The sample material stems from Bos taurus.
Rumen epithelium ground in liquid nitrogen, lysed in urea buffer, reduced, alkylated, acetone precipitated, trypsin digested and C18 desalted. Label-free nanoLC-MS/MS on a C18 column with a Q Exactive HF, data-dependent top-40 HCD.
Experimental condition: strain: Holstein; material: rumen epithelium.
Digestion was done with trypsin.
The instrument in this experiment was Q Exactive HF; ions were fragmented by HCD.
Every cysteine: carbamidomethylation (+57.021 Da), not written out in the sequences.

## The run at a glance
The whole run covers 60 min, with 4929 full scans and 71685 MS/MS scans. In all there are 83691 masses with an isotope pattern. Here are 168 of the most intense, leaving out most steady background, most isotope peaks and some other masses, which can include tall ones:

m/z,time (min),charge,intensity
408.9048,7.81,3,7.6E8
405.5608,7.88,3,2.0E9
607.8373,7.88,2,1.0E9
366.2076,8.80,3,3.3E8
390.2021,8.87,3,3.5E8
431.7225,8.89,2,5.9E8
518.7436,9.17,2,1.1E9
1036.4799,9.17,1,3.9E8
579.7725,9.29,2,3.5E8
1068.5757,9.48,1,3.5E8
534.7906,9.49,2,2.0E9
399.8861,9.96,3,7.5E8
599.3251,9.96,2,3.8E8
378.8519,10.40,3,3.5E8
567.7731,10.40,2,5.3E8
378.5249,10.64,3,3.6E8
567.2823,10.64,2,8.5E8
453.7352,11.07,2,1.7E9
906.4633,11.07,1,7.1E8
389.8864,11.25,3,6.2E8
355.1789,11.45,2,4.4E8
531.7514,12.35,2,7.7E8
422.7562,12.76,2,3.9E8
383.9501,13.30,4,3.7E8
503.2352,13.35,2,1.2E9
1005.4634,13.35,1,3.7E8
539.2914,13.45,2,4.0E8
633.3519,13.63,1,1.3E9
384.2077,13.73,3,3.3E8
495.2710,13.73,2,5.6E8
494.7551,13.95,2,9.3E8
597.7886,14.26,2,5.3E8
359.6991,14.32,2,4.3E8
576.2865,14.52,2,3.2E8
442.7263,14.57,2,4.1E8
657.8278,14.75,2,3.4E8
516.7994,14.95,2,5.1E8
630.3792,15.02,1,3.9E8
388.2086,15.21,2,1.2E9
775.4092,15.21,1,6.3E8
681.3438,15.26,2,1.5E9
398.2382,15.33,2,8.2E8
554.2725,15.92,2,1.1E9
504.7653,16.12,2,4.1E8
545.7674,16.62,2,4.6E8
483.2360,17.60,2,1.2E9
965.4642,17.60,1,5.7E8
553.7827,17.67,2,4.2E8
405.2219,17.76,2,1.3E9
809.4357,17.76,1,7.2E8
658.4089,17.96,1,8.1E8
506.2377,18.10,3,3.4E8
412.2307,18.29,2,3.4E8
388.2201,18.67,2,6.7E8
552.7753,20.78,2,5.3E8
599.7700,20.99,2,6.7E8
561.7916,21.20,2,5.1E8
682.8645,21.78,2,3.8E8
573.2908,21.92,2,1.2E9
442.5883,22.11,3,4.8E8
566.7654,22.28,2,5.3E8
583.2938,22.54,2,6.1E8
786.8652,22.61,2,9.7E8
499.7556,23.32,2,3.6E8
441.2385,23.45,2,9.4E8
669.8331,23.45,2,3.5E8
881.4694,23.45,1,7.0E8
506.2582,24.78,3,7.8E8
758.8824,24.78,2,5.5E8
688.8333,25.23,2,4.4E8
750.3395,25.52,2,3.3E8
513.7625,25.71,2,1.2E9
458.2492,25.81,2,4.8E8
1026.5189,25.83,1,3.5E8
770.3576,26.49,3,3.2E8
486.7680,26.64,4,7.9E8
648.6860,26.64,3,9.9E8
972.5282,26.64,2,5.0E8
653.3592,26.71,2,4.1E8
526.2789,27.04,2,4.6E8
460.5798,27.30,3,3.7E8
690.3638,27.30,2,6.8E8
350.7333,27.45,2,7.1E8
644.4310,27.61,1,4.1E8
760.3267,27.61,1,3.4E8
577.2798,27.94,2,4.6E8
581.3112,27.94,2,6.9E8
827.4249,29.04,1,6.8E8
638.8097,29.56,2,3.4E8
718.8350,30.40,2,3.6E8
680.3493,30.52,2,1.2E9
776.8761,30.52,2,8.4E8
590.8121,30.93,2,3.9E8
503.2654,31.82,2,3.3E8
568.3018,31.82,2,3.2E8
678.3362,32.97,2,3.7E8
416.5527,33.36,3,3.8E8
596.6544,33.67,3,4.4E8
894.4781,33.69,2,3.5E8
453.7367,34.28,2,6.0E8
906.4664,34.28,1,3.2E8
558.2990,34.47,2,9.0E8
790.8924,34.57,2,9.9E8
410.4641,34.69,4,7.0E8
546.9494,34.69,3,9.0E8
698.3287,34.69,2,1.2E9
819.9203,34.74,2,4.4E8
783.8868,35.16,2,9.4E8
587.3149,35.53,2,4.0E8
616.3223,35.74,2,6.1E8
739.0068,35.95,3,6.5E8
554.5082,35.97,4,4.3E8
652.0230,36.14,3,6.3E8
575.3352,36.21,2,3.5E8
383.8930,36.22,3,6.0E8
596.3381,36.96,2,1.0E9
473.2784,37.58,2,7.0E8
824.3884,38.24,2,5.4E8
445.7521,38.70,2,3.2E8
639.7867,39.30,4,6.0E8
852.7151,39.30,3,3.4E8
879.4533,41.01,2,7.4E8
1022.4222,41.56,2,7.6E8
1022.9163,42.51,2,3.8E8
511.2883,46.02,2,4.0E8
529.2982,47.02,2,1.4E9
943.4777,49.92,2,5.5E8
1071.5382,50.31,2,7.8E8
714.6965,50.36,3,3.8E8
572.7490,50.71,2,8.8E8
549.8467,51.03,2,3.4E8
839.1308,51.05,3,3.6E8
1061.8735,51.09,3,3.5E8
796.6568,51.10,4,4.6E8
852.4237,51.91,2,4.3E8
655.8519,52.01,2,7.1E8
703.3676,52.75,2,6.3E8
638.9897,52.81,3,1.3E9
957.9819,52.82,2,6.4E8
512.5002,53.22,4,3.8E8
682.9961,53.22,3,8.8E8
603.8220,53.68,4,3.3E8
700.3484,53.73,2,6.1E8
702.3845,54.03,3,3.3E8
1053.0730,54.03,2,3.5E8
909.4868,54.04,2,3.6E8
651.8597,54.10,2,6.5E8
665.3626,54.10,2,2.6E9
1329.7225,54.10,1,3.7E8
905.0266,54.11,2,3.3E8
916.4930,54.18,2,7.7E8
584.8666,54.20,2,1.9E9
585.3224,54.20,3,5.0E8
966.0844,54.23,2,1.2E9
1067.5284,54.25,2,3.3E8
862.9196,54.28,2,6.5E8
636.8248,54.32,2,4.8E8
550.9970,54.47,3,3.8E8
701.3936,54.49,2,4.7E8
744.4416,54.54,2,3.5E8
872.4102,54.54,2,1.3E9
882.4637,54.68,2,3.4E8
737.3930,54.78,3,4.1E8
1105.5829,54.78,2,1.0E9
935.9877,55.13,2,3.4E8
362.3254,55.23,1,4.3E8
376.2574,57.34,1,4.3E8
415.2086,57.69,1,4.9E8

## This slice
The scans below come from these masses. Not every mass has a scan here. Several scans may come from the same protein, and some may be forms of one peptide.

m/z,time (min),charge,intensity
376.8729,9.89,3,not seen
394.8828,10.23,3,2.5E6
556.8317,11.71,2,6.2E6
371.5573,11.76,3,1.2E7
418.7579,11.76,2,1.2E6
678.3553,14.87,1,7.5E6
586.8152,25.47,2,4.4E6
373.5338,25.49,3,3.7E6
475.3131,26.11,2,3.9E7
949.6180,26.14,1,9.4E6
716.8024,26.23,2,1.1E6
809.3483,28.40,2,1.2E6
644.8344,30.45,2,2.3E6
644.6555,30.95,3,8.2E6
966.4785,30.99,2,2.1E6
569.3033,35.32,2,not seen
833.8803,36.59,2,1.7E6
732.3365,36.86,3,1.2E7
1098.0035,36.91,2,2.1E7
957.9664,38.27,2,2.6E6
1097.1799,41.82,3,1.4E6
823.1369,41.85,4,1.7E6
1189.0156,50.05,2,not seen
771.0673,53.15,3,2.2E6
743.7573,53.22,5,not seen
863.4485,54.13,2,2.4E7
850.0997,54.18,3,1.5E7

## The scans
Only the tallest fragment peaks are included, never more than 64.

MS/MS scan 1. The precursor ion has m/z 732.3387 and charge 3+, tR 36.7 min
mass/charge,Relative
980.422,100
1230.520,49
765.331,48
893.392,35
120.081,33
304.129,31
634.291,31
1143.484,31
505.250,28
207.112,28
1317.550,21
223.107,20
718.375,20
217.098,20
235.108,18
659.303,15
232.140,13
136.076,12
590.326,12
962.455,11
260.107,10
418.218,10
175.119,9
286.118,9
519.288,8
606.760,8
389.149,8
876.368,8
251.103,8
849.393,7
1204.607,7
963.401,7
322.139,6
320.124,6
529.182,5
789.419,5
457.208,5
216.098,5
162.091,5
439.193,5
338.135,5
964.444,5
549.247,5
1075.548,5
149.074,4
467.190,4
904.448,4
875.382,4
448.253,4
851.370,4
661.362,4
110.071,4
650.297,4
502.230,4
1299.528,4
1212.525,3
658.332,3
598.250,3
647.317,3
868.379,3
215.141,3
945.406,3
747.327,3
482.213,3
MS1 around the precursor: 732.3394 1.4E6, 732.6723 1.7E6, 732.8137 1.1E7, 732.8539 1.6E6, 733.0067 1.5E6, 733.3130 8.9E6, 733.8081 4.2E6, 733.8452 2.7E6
First choice: IGCFALSEPGN[Deamidated]GSDAGAAATTAR
Match confidence: fairly high
Peak annotations:
120.081	imm. F
175.119	y1
448.253	y4
519.288	y5
549.247	b5
590.326	y6
650.297	y15-H2O++
659.303	y15++
661.362	y7
718.375	y8
789.419	y9
904.448	y10

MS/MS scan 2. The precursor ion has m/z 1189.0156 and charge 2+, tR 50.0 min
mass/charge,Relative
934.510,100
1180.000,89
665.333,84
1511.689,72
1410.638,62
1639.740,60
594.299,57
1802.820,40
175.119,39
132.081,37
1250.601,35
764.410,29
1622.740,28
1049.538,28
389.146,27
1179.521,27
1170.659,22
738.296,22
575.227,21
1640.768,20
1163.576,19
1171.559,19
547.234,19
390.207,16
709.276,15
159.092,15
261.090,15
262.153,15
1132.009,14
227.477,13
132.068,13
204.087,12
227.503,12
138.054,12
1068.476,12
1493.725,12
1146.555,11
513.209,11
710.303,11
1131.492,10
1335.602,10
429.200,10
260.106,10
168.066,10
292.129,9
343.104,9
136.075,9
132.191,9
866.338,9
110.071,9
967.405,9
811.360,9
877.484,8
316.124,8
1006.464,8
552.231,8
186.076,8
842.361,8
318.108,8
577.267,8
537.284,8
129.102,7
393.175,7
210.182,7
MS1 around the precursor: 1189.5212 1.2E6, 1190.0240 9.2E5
First choice: AGMEWYQTCSNN[Deamidated]GLVAGFQSR
Match confidence: high
Peak annotations:
136.075	imm. Y
159.092	imm. W
175.119	y1
260.106	b3
261.090	int. ME
262.153	y2
292.129	int. YQ
389.146	b4
390.207	y3
393.175	int. YQT
537.284	y4
547.234	a5
575.227	b5
577.267	y5-NH3
594.299	y5
665.333	y6
738.296	b6
764.410	y7
811.360	y15-H2O++
866.338	b7
877.484	y8
934.510	y9
967.405	b8
1049.538	y10
1146.555	y11-NH3
1163.576	y11
1180.000	p-H2O++
1250.601	y12
1410.638	y13
1511.689	y14
1622.740	y15-NH3
1639.740	y15
1802.820	y16

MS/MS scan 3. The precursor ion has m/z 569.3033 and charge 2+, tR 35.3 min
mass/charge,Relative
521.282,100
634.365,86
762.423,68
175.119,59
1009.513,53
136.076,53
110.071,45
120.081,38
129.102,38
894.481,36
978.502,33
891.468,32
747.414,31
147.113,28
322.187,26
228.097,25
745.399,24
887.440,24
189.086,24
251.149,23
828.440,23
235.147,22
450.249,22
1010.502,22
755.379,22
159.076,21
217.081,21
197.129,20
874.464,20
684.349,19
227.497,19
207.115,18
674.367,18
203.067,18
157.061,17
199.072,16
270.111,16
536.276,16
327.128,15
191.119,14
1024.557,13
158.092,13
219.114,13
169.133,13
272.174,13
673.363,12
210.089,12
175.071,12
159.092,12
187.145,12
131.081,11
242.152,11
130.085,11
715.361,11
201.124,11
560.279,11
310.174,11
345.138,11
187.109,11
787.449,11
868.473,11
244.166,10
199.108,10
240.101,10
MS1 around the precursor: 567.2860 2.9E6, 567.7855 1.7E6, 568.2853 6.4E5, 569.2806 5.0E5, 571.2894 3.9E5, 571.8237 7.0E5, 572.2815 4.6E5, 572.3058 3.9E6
First choice: KDFSQLFPR
Match confidence: high
Peak annotations:
120.081	imm. F
158.092	y1-NH3
175.119	y1
272.174	y2
747.414	y6
894.481	y7
1009.513	y8

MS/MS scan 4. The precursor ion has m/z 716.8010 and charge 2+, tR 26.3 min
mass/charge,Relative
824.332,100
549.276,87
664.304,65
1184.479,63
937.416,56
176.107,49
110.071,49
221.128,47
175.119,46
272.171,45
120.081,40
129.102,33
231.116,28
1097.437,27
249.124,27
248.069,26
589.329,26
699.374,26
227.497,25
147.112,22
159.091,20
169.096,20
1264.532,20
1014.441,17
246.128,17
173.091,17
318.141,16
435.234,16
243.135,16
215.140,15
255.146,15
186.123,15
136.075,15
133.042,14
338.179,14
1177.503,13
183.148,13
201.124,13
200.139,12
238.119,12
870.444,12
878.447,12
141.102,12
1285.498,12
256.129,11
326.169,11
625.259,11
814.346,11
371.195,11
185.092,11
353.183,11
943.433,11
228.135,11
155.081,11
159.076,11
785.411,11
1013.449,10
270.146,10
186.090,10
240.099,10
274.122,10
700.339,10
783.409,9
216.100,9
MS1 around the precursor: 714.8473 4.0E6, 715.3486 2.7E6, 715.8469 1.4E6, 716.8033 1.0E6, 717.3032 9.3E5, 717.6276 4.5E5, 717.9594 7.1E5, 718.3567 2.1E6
First choice: FTSCLCN[Deamidated]NYPR
Match confidence: fairly high
Peak annotations:
120.081	imm. F
133.042	imm. C(cam)
136.075	imm. Y
175.119	y1
221.128	a2
231.116	b2-H2O
246.128	int. CL-CO
248.069	int. SC
249.124	b2
255.146	y2-NH3
272.171	y2
274.122	int. CL
318.141	b3-H2O
435.234	y3
549.276	y4
664.304	y5
824.332	y6
937.416	y7
1097.437	y8
1184.479	y9

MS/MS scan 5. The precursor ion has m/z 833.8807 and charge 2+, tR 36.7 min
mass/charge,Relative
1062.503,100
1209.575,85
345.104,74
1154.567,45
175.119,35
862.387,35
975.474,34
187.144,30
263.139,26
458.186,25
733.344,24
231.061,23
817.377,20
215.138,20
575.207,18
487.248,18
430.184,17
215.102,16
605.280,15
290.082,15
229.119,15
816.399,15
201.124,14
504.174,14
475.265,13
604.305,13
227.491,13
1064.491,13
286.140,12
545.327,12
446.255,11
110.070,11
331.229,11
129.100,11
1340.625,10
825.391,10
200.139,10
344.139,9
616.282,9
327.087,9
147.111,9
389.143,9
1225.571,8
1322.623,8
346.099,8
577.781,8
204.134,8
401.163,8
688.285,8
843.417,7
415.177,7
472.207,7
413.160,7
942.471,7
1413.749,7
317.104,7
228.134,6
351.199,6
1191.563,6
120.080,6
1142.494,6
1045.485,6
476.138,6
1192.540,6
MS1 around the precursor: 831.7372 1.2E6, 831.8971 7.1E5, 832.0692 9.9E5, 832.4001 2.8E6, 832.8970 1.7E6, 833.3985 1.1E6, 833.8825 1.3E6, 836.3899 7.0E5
First choice: DDNLFSLEEEGKDR
Match confidence: high
Peak annotations:
120.080	imm. F
175.119	y1
200.139	int. NL-CO
201.124	int. SL
228.134	int. NL
231.061	b2
345.104	b3
458.186	b4
475.265	y4
604.305	y5
733.344	y6
862.387	y7
975.474	y8
1045.485	y9-NH3
1062.503	y9
1191.563	y10-H2O
1192.540	y10-NH3
1209.575	y10

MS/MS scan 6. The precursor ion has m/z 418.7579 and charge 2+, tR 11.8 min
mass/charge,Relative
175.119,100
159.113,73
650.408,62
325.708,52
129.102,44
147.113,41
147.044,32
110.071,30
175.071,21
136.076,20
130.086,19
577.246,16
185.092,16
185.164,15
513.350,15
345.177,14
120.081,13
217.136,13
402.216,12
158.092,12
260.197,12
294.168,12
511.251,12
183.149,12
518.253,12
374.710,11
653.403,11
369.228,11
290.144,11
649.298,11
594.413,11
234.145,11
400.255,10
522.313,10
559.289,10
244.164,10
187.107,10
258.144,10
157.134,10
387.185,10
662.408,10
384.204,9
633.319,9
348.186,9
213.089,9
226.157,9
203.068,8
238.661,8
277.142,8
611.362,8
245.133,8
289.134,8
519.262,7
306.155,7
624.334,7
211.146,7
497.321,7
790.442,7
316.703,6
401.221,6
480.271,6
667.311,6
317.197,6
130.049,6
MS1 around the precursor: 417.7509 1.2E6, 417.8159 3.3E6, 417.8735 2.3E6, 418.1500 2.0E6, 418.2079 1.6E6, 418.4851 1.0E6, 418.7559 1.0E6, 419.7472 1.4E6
First choice: SVHRPIK
Match confidence: fairly high
Peak annotations:
110.071	imm. H
129.102	y1-H2O
130.086	y1-NH3
147.113	y1
159.113	a2
187.107	b2
260.197	y2
306.155	b3-H2O
317.197	y5-NH3++
325.708	y5++
480.271	b4
513.350	y4
650.408	y5

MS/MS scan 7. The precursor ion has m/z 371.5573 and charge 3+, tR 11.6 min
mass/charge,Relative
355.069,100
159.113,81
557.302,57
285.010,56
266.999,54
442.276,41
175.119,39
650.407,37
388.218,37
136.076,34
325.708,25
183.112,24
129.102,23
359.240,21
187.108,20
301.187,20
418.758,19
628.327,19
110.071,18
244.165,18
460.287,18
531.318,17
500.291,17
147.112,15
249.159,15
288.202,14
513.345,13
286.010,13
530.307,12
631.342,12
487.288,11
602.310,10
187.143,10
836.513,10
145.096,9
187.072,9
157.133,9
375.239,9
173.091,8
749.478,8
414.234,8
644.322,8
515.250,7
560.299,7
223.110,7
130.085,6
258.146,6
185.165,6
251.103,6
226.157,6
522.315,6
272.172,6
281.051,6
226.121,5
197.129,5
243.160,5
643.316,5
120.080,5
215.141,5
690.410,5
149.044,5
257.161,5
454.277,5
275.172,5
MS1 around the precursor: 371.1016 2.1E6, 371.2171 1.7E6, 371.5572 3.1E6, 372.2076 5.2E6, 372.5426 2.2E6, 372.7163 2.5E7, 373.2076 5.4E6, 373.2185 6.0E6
Relative to scan 6, the neutral mass is about 276.15 Da heavier. The two peak together, so the shorter may have broken off the longer in the ion source. Recurring here: scan 6's y1, y4, y5 and y5++.
First choice: LYSVHRPIK
Match confidence: high
Peak annotations:
110.071	imm. H
129.102	y1-H2O
130.085	y1-NH3
136.076	imm. Y
147.112	y1
249.159	a2
325.708	y5++
375.239	y6++
418.758	y7++
500.291	y8++
513.345	y4
650.407	y5
749.478	y6
836.513	y7

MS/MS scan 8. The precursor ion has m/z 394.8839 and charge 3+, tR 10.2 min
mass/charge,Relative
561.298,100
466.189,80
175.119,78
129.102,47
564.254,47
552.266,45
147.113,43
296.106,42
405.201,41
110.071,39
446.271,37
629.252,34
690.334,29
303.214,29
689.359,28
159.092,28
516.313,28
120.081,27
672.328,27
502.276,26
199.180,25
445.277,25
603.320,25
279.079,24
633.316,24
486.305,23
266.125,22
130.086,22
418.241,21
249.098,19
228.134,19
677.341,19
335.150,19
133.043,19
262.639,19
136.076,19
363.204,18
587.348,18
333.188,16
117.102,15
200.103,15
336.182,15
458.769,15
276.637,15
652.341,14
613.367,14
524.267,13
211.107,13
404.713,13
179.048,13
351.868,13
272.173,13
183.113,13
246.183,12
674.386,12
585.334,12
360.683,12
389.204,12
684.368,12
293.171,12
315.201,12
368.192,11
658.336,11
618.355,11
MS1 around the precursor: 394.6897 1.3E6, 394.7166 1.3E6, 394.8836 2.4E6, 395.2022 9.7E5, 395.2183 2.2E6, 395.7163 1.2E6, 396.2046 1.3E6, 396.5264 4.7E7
First choice: EHRFPAAQVK
Match confidence: high
Peak annotations:
110.071	imm. H
120.081	imm. F
129.102	y1-H2O
130.086	y1-NH3
147.113	y1
246.183	y2
249.098	b2-H2O
276.637	b4-H2O++
351.868	y9+++
360.683	b6-H2O++
368.192	int. PAAQ
389.204	p-NH3+++
405.201	b7++
445.277	y4
458.769	y8++
516.313	y5
552.266	b4-H2O
613.367	y6

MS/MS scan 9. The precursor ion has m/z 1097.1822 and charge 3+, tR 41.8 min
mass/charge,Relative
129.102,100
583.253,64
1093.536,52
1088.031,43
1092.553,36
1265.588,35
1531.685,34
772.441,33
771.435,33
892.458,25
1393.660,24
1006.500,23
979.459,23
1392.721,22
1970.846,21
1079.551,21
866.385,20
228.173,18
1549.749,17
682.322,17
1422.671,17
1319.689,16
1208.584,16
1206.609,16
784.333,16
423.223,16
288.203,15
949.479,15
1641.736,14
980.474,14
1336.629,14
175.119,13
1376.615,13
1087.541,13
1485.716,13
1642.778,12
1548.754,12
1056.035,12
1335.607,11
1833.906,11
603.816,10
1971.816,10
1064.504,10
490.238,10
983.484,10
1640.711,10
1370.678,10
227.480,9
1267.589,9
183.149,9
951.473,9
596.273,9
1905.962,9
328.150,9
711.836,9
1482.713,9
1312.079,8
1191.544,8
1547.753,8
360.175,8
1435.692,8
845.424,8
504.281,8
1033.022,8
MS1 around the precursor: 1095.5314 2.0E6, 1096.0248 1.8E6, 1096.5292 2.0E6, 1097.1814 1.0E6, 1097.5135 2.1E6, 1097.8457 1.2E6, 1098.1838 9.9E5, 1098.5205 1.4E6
First choice: VKPTELCAGHLIGGTDSCQGDSGGPLVCFEK
Match confidence: fairly high
Peak annotations:
129.102	y1-H2O
228.173	b2
328.150	int. PTE
423.223	y3
583.253	y4
596.273	y11-NH3++
603.816	b11++
682.322	y5
892.458	y7
949.479	y8
1006.500	y9
1093.536	b10
1191.544	y11-NH3
1206.609	b11
1208.584	y11
1265.588	y12
1319.689	b12
1376.615	y13-NH3
1393.660	y13
1531.685	y29++
1640.711	y15
1970.846	y19

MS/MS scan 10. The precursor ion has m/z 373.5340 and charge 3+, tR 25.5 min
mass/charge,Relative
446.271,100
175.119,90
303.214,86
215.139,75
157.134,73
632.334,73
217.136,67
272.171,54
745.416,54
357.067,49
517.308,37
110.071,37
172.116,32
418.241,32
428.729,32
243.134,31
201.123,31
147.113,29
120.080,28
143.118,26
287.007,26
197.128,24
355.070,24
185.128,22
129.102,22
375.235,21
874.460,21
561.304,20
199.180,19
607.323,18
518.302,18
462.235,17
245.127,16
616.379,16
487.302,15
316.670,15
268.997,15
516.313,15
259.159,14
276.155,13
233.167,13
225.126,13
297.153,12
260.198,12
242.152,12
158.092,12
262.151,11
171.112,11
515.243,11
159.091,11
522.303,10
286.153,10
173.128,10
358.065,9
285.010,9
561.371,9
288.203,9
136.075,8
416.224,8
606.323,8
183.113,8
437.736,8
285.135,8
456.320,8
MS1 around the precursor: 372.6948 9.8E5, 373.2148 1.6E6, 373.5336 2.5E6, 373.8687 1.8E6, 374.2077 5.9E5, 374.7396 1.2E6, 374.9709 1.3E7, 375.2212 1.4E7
First choice: MLELDVDKR
Match confidence: high
Peak annotations:
158.092	y1-NH3
175.119	y1
217.136	a2
259.159	y4++
303.214	y2
316.670	y5++
418.241	y3
428.729	y7-H2O++
437.736	y7++
517.308	y4
632.334	y5
745.416	y6
874.460	y7

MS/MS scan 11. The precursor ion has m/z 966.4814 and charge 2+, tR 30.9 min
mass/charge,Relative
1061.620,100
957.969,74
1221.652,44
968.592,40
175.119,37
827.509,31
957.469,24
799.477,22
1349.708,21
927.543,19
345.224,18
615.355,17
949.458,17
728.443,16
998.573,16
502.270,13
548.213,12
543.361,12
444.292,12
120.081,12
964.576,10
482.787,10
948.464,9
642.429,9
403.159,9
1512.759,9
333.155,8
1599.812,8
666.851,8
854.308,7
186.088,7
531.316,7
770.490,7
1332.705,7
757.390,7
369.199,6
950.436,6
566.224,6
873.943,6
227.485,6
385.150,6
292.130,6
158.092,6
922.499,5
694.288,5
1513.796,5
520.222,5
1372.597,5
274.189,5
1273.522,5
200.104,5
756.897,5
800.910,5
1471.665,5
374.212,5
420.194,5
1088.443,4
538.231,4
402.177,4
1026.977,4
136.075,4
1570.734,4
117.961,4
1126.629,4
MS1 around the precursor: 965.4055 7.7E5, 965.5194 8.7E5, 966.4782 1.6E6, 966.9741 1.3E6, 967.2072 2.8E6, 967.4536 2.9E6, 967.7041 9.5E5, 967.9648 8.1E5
First choice: QGFSYQCPHGQVVVAVR
Match confidence: high
Peak annotations:
120.081	imm. F
136.075	imm. Y
158.092	a2
175.119	y1
186.088	b2
274.189	y2
292.130	int. YQ
333.155	b3
345.224	y3
402.177	b4-H2O
403.159	b4-NH3
420.194	b4
444.292	y4
482.787	y9++
531.316	y10++
543.361	y5
566.224	b5-NH3
642.429	y6
666.851	y12-NH3++
694.288	b6-NH3
756.897	y13++
770.490	y7
827.509	y8
854.308	b7-NH3
873.943	y15++
957.469	p-H2O++
957.969	p-NH3++
964.576	y9
1061.620	y10
1221.652	y11
1273.522	b11-NH3
1349.708	y12
1512.759	y13
1599.812	y14

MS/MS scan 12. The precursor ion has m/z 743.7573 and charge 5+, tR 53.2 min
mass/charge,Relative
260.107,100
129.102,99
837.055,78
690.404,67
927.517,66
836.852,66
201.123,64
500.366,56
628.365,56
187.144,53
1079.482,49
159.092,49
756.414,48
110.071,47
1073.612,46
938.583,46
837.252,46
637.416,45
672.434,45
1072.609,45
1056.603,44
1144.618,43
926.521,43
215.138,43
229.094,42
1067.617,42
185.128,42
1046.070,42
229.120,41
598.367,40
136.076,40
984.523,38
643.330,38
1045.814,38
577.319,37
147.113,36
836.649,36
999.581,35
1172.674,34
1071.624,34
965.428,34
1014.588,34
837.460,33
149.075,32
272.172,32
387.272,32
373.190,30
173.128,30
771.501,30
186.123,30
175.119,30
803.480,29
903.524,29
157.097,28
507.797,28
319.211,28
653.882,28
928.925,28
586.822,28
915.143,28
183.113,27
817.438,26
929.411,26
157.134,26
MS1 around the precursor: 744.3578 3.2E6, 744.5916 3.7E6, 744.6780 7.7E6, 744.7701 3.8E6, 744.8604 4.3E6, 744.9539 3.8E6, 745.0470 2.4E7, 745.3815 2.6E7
First choice: WDPDKTGDKPHMQTYEIDLNNCGPMVLDALIK
Match confidence: fairly high
Peak annotations:
110.071	imm. H
129.102	y1-H2O
136.076	imm. Y
147.113	y1
159.092	imm. W
187.144	y3++
672.434	y6
771.501	y7
965.428	b16++
999.581	y9
1056.603	y10
1079.482	b18++

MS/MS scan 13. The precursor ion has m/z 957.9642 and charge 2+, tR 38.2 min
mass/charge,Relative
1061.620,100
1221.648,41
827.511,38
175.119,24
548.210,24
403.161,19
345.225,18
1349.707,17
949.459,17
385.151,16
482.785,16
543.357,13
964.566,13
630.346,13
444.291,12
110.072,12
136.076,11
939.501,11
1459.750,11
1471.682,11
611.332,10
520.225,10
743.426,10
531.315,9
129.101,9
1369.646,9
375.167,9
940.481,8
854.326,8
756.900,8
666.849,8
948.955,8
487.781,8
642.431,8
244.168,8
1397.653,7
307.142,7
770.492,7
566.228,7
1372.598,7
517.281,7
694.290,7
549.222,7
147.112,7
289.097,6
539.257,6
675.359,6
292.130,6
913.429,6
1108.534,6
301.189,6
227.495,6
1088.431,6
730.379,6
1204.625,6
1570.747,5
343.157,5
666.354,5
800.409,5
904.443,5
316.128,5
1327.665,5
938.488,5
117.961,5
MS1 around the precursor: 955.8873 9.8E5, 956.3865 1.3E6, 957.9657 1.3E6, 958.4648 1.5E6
Relative to scan 11, the neutral mass is about 17.03 Da lighter. The peaks in common include that scan's y8, y9, y9++, y10, y10++, y11, y12 and y13++. Moved by the same mass: that scan's b3 to 316.128, b4 to 403.161.
First choice: [Gln->pyro-Glu]-QGFSYQCPHGQVVVAVR
Match confidence: high
Peak annotations:
110.072	imm. H
136.076	imm. Y
175.119	y1
289.097	int. QC
292.130	int. YQ
316.128	b3
345.225	y3
375.167	a4
385.151	b4-H2O
403.161	b4
444.291	y4
482.785	y9++
531.315	y10++
543.357	y5
548.210	b5-H2O
566.228	b5
611.332	y11++
642.431	y6
666.849	y12-NH3++
675.359	y12++
694.290	b6
756.900	y13++
770.492	y7
800.409	y14++
827.511	y8
854.326	b7
948.955	p-H2O++
949.459	p-NH3++
964.566	y9
1061.620	y10
1088.431	b9
1204.625	y11-NH3
1221.648	y11
1349.707	y12
1372.598	b12

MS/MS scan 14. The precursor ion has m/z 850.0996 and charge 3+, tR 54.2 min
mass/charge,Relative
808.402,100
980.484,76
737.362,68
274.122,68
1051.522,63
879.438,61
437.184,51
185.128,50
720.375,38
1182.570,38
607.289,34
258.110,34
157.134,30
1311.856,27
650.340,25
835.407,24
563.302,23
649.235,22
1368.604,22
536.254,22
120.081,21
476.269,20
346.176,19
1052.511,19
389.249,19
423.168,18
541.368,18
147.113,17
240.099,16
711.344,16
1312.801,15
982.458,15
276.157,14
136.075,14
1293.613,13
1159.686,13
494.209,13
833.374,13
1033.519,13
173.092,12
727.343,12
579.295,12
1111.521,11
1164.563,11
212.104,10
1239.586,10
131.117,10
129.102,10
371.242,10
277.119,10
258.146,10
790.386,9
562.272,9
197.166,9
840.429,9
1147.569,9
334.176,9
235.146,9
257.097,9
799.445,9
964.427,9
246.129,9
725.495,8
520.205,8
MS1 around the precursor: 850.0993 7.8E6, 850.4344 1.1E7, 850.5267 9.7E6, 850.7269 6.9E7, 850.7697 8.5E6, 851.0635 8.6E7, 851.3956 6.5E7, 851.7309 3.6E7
First choice: LAASEAATAITHQAMQILGGM[Oxidation]GYVK
Match confidence: low
Could also be: LAASEAATAITHQAM[Oxidation]QILGGMGYVK (very low)
Positional isomers that this scan does not fully resolve.
Peak annotations for the first candidate:
129.102	y1-H2O
136.075	imm. Y
147.113	y1
157.134	a2
185.128	b2
727.343	y7
840.429	y8
Probably mixed in: LCYVALDFEQEMATAASSSSLEK (3+, m/z 850.74): b2 274.122, y2 276.157, b3 437.184, y4 476.269, b4 536.254, y5 563.302, b5 607.289, b6 720.375, y7 737.362, y8 808.402, y9 879.438, y10 980.484, y11 1051.522, y12 1182.570, b11 1368.604

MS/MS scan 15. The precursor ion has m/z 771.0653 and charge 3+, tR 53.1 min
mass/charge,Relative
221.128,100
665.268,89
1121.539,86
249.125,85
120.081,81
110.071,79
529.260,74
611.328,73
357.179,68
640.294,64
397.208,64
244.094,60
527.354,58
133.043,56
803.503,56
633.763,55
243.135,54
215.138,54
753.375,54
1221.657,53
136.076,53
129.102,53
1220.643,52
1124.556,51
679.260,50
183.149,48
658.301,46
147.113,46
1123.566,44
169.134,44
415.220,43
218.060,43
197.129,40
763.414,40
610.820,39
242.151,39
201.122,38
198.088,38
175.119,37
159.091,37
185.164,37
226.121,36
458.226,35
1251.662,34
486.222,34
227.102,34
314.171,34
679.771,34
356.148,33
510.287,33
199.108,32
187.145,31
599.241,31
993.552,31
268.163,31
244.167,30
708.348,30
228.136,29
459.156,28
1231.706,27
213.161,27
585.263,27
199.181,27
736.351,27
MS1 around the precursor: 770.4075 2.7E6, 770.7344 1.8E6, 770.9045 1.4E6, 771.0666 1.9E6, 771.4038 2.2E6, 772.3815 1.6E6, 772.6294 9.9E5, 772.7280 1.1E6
First choice: GCASTGVIM[Oxidation]SVNNSLYLGPILK selected as M+1
Match confidence: medium
Peak annotations:
129.102	y1-H2O
133.043	imm. C(cam)
136.076	imm. Y
147.113	y1
187.145	y3++
218.060	b2
527.354	y5
803.503	y7
1231.706	y11

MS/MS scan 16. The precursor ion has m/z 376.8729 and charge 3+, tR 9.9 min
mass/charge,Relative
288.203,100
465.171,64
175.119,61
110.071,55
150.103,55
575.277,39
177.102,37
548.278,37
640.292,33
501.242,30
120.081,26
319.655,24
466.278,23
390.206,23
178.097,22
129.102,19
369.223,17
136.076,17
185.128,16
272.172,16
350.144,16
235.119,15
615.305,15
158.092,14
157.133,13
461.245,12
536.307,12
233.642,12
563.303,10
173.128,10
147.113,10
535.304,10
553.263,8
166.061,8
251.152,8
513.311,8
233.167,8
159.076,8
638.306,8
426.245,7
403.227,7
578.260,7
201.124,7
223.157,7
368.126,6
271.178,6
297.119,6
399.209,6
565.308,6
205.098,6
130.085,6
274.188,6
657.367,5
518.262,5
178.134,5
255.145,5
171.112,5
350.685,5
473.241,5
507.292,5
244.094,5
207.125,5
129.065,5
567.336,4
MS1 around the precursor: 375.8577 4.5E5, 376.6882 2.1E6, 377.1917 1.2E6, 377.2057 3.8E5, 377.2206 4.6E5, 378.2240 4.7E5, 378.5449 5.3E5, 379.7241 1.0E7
First choice: LFAPHHGPPR
Match confidence: high
Peak annotations:
110.071	imm. H
120.081	imm. F
158.092	y1-NH3
175.119	y1
233.167	a2
255.145	y2-NH3
272.172	y2
350.685	y6++
369.223	y3
399.209	y7++
426.245	y4
563.303	y5

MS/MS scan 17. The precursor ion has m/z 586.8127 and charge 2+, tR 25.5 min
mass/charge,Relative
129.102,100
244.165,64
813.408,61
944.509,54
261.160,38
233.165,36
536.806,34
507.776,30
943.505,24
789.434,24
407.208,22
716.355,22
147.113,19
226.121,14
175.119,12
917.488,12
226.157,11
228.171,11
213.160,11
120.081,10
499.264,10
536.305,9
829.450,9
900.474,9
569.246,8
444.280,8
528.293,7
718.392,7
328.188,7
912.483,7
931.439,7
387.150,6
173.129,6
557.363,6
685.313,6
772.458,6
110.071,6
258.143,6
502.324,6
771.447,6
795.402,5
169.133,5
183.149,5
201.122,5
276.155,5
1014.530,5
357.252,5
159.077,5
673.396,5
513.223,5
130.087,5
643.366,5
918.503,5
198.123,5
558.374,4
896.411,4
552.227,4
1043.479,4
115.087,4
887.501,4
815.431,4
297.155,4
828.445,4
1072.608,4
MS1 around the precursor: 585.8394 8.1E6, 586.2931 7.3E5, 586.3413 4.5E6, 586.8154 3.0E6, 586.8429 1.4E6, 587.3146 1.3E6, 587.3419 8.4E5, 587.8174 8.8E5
First choice: ASPQATDLLEK
Match confidence: high
Peak annotations:
129.102	y1-H2O
130.087	y1-NH3
147.113	y1
159.077	b2
258.143	y2-H2O
276.155	y2
499.264	y9-NH3++
502.324	y4
507.776	y9++
718.392	y6
789.434	y7
900.474	y8-NH3
917.488	y8
1014.530	y9

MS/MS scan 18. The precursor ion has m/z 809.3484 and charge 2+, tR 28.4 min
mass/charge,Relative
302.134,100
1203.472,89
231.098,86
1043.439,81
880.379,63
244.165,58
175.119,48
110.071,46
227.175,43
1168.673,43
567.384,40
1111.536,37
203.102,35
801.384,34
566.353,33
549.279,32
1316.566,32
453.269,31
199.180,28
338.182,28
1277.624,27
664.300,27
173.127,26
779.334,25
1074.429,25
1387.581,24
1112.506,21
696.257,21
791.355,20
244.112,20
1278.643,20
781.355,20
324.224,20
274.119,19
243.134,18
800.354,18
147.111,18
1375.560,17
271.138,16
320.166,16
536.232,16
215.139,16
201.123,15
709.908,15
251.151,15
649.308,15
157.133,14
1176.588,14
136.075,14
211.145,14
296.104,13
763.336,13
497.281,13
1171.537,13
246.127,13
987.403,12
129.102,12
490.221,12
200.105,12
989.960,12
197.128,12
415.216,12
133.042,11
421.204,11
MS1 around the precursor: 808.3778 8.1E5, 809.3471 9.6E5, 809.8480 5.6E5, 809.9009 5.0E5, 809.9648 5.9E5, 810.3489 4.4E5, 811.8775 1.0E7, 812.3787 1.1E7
First choice: TEALCYTDDTAMAR
Match confidence: high
Peak annotations:
133.042	imm. C(cam)
136.075	imm. Y
175.119	y1
203.102	a2
231.098	b2
274.119	int. AMA
302.134	b3
415.216	b4
549.279	y5
664.300	y6
779.334	y7
880.379	y8
1043.439	y9
1203.472	y10
1316.566	y11
1387.581	y12

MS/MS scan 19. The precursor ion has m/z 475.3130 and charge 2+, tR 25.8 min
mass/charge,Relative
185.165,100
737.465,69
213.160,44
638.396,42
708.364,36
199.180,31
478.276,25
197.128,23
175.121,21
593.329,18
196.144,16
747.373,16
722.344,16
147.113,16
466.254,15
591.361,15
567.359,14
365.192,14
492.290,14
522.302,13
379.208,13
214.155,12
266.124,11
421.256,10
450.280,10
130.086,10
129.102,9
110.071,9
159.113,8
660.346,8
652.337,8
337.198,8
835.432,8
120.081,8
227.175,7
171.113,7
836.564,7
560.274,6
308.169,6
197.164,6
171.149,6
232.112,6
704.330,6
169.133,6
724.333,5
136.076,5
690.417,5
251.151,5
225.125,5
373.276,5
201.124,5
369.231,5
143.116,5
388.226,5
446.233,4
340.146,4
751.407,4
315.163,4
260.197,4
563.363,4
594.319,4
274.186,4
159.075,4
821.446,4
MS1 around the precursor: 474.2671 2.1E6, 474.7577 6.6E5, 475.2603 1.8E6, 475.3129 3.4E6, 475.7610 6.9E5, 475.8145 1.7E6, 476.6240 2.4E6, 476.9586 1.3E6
First choice: LVVAGHLLK
Match confidence: high
Peak annotations:
110.071	imm. H
129.102	y1-H2O
130.086	y1-NH3
147.113	y1
185.165	a2
213.160	b2
260.197	y2
266.124	int. AGH
308.169	int. GHL
365.192	int. VAGH
369.231	y7++
373.276	y3
379.208	int. AGHL
421.256	int. GHLL
567.359	y5
638.396	y6
690.417	b7
737.465	y7

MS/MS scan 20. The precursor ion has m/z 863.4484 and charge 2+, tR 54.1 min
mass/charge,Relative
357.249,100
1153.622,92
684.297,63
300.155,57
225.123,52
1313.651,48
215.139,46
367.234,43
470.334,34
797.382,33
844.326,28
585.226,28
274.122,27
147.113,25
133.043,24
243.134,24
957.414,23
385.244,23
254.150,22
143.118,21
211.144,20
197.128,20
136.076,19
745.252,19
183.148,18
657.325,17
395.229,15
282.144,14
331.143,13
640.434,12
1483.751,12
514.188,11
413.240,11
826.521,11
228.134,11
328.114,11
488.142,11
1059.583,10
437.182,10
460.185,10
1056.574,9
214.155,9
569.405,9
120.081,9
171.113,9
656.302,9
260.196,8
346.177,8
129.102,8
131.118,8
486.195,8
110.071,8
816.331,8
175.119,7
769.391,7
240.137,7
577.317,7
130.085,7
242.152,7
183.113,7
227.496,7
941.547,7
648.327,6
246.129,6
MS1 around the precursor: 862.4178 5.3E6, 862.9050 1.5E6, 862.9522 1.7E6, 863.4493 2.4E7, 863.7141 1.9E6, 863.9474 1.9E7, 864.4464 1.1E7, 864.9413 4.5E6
First choice: ELGICPDDWAVIPIK
Match confidence: high
Peak annotations:
129.102	y1-H2O
130.085	y1-NH3
133.043	imm. C(cam)
143.118	int. LG-CO
147.113	y1
171.113	int. LG
183.148	int. IP-CO
211.144	int. IP
215.139	a2
225.123	b2-H2O
243.134	b2
246.129	int. IC-CO
260.196	y2
274.122	int. IC
282.144	b3-H2O
300.155	b3
328.114	int. PDD
331.143	int. GIC
357.249	y3
385.244	a4
395.229	b4-H2O
413.240	b4
470.334	y4
488.142	int. CPDD
569.405	y5
577.317	y10++
585.226	int. PDDWA
640.434	y6
648.327	y11-H2O++
657.325	y11++
684.297	int. PDDWAV
826.521	y7
941.547	y8
1056.574	y9
1153.622	y10
1313.651	y11
1483.751	y13

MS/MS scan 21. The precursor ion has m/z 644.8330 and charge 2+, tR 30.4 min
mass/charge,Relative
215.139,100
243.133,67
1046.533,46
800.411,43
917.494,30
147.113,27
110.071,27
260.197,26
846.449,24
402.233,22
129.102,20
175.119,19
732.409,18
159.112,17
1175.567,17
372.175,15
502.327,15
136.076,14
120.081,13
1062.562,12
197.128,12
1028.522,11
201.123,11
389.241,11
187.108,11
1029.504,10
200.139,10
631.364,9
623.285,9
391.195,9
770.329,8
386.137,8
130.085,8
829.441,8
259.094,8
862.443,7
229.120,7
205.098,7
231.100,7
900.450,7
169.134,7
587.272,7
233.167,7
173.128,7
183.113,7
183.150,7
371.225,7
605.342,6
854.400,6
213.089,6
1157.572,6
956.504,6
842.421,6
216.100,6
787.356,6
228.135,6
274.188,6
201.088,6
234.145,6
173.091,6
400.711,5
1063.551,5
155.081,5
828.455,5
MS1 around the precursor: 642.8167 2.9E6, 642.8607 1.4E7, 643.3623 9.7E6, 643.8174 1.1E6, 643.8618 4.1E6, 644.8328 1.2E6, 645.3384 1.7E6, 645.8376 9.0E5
First choice: LEGSAPTDMLVR
Match confidence: low
Peak annotations:
175.119	y1
215.139	a2
216.100	int. GSA
243.133	b2
274.188	y2
1028.522	y10-H2O
1029.504	y10-NH3
1046.533	y10
1157.572	y11-H2O
1175.567	y11

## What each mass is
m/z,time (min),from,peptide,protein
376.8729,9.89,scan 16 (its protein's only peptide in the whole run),LFAPHHGPPR,NUDT19 (rests on one peptide)
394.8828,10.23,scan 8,EHRFPAAQVK,ACADS
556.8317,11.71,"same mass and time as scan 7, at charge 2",LYSVHRPIK,MFAP5
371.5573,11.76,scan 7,LYSVHRPIK,MFAP5
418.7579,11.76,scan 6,SVHRPIK,MFAP5
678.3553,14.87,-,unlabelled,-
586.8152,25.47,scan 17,ASPQATDLLEK,MAPK13
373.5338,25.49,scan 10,MLELDVDKR,MAPK13
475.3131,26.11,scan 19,LVVAGHLLK,ACADS
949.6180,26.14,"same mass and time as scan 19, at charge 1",LVVAGHLLK,ACADS
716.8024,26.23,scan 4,FTSCLCN[Deamidated]NYPR,PIP
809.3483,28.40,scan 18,TEALCYTDDTAMAR,ADPRS
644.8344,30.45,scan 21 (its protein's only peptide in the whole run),LEGSAPTDMLVR (uncertain),"FERMT3, if the peptide is right (rests on one peptide)"
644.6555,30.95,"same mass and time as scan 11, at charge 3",QGFSYQCPHGQVVVAVR,DPT
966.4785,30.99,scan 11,QGFSYQCPHGQVVVAVR,DPT
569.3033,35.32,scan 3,KDFSQLFPR,MAPK13
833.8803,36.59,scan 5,DDNLFSLEEEGKDR,EMD
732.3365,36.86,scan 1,IGCFALSEPGN[Deamidated]GSDAGAAATTAR,ACADS
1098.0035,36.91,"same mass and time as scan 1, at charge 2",IGCFALSEPGN[Deamidated]GSDAGAAATTAR,ACADS
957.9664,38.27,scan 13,[Gln->pyro-Glu]-QGFSYQCPHGQVVVAVR,DPT
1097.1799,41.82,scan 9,VKPTELCAGHLIGGTDSCQGDSGGPLVCFEK,PLG
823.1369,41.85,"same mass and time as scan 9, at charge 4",VKPTELCAGHLIGGTDSCQGDSGGPLVCFEK,PLG
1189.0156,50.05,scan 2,AGMEWYQTCSNN[Deamidated]GLVAGFQSR,DPT
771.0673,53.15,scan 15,GCASTGVIM[Oxidation]SVNNSLYLGPILK selected as M+1 (uncertain),"ACADS, if the peptide is right"
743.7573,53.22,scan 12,WDPDKTGDKPHMQTYEIDLNNCGPMVLDALIK,SDHB
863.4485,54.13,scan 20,ELGICPDDWAVIPIK,PIP
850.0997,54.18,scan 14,LAASEAATAITHQAMQILGGM[Oxidation]GYVK (uncertain),"ACADS, if the peptide is right"

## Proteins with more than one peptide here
- Scans 1, 8 and 19: 3 peptides of Short-chain specific acyl-CoA dehydrogenase, mitochondrial (ACADS, Q3ZBF6). These scans cover residues 63-72, 149-171 and 400-408 of its 412 residues. Scans 14 and 15 may belong here too.
- Scans 2, 11 and 13: 2 peptides of Dermatopontin (DPT, P19427). These scans cover residues 44-60 and 98-118 of its 201 residues.
- Scans 3, 10 and 17: 3 peptides of Mitogen-activated protein kinase 13 (MAPK13, Q3T0N5). These scans cover residues 268-296 of its 366 residues.
- Scans 4 and 20: 2 peptides of Prolactin-inducible protein homolog (PIP, P60986). These scans cover residues 87-97 and 120-134 of its 145 residues.
- Scans 6 and 7: 2 peptides of Microfibrillar-associated protein 5 (MFAP5, Q28022). These scans cover residues 91-99 of its 170 residues.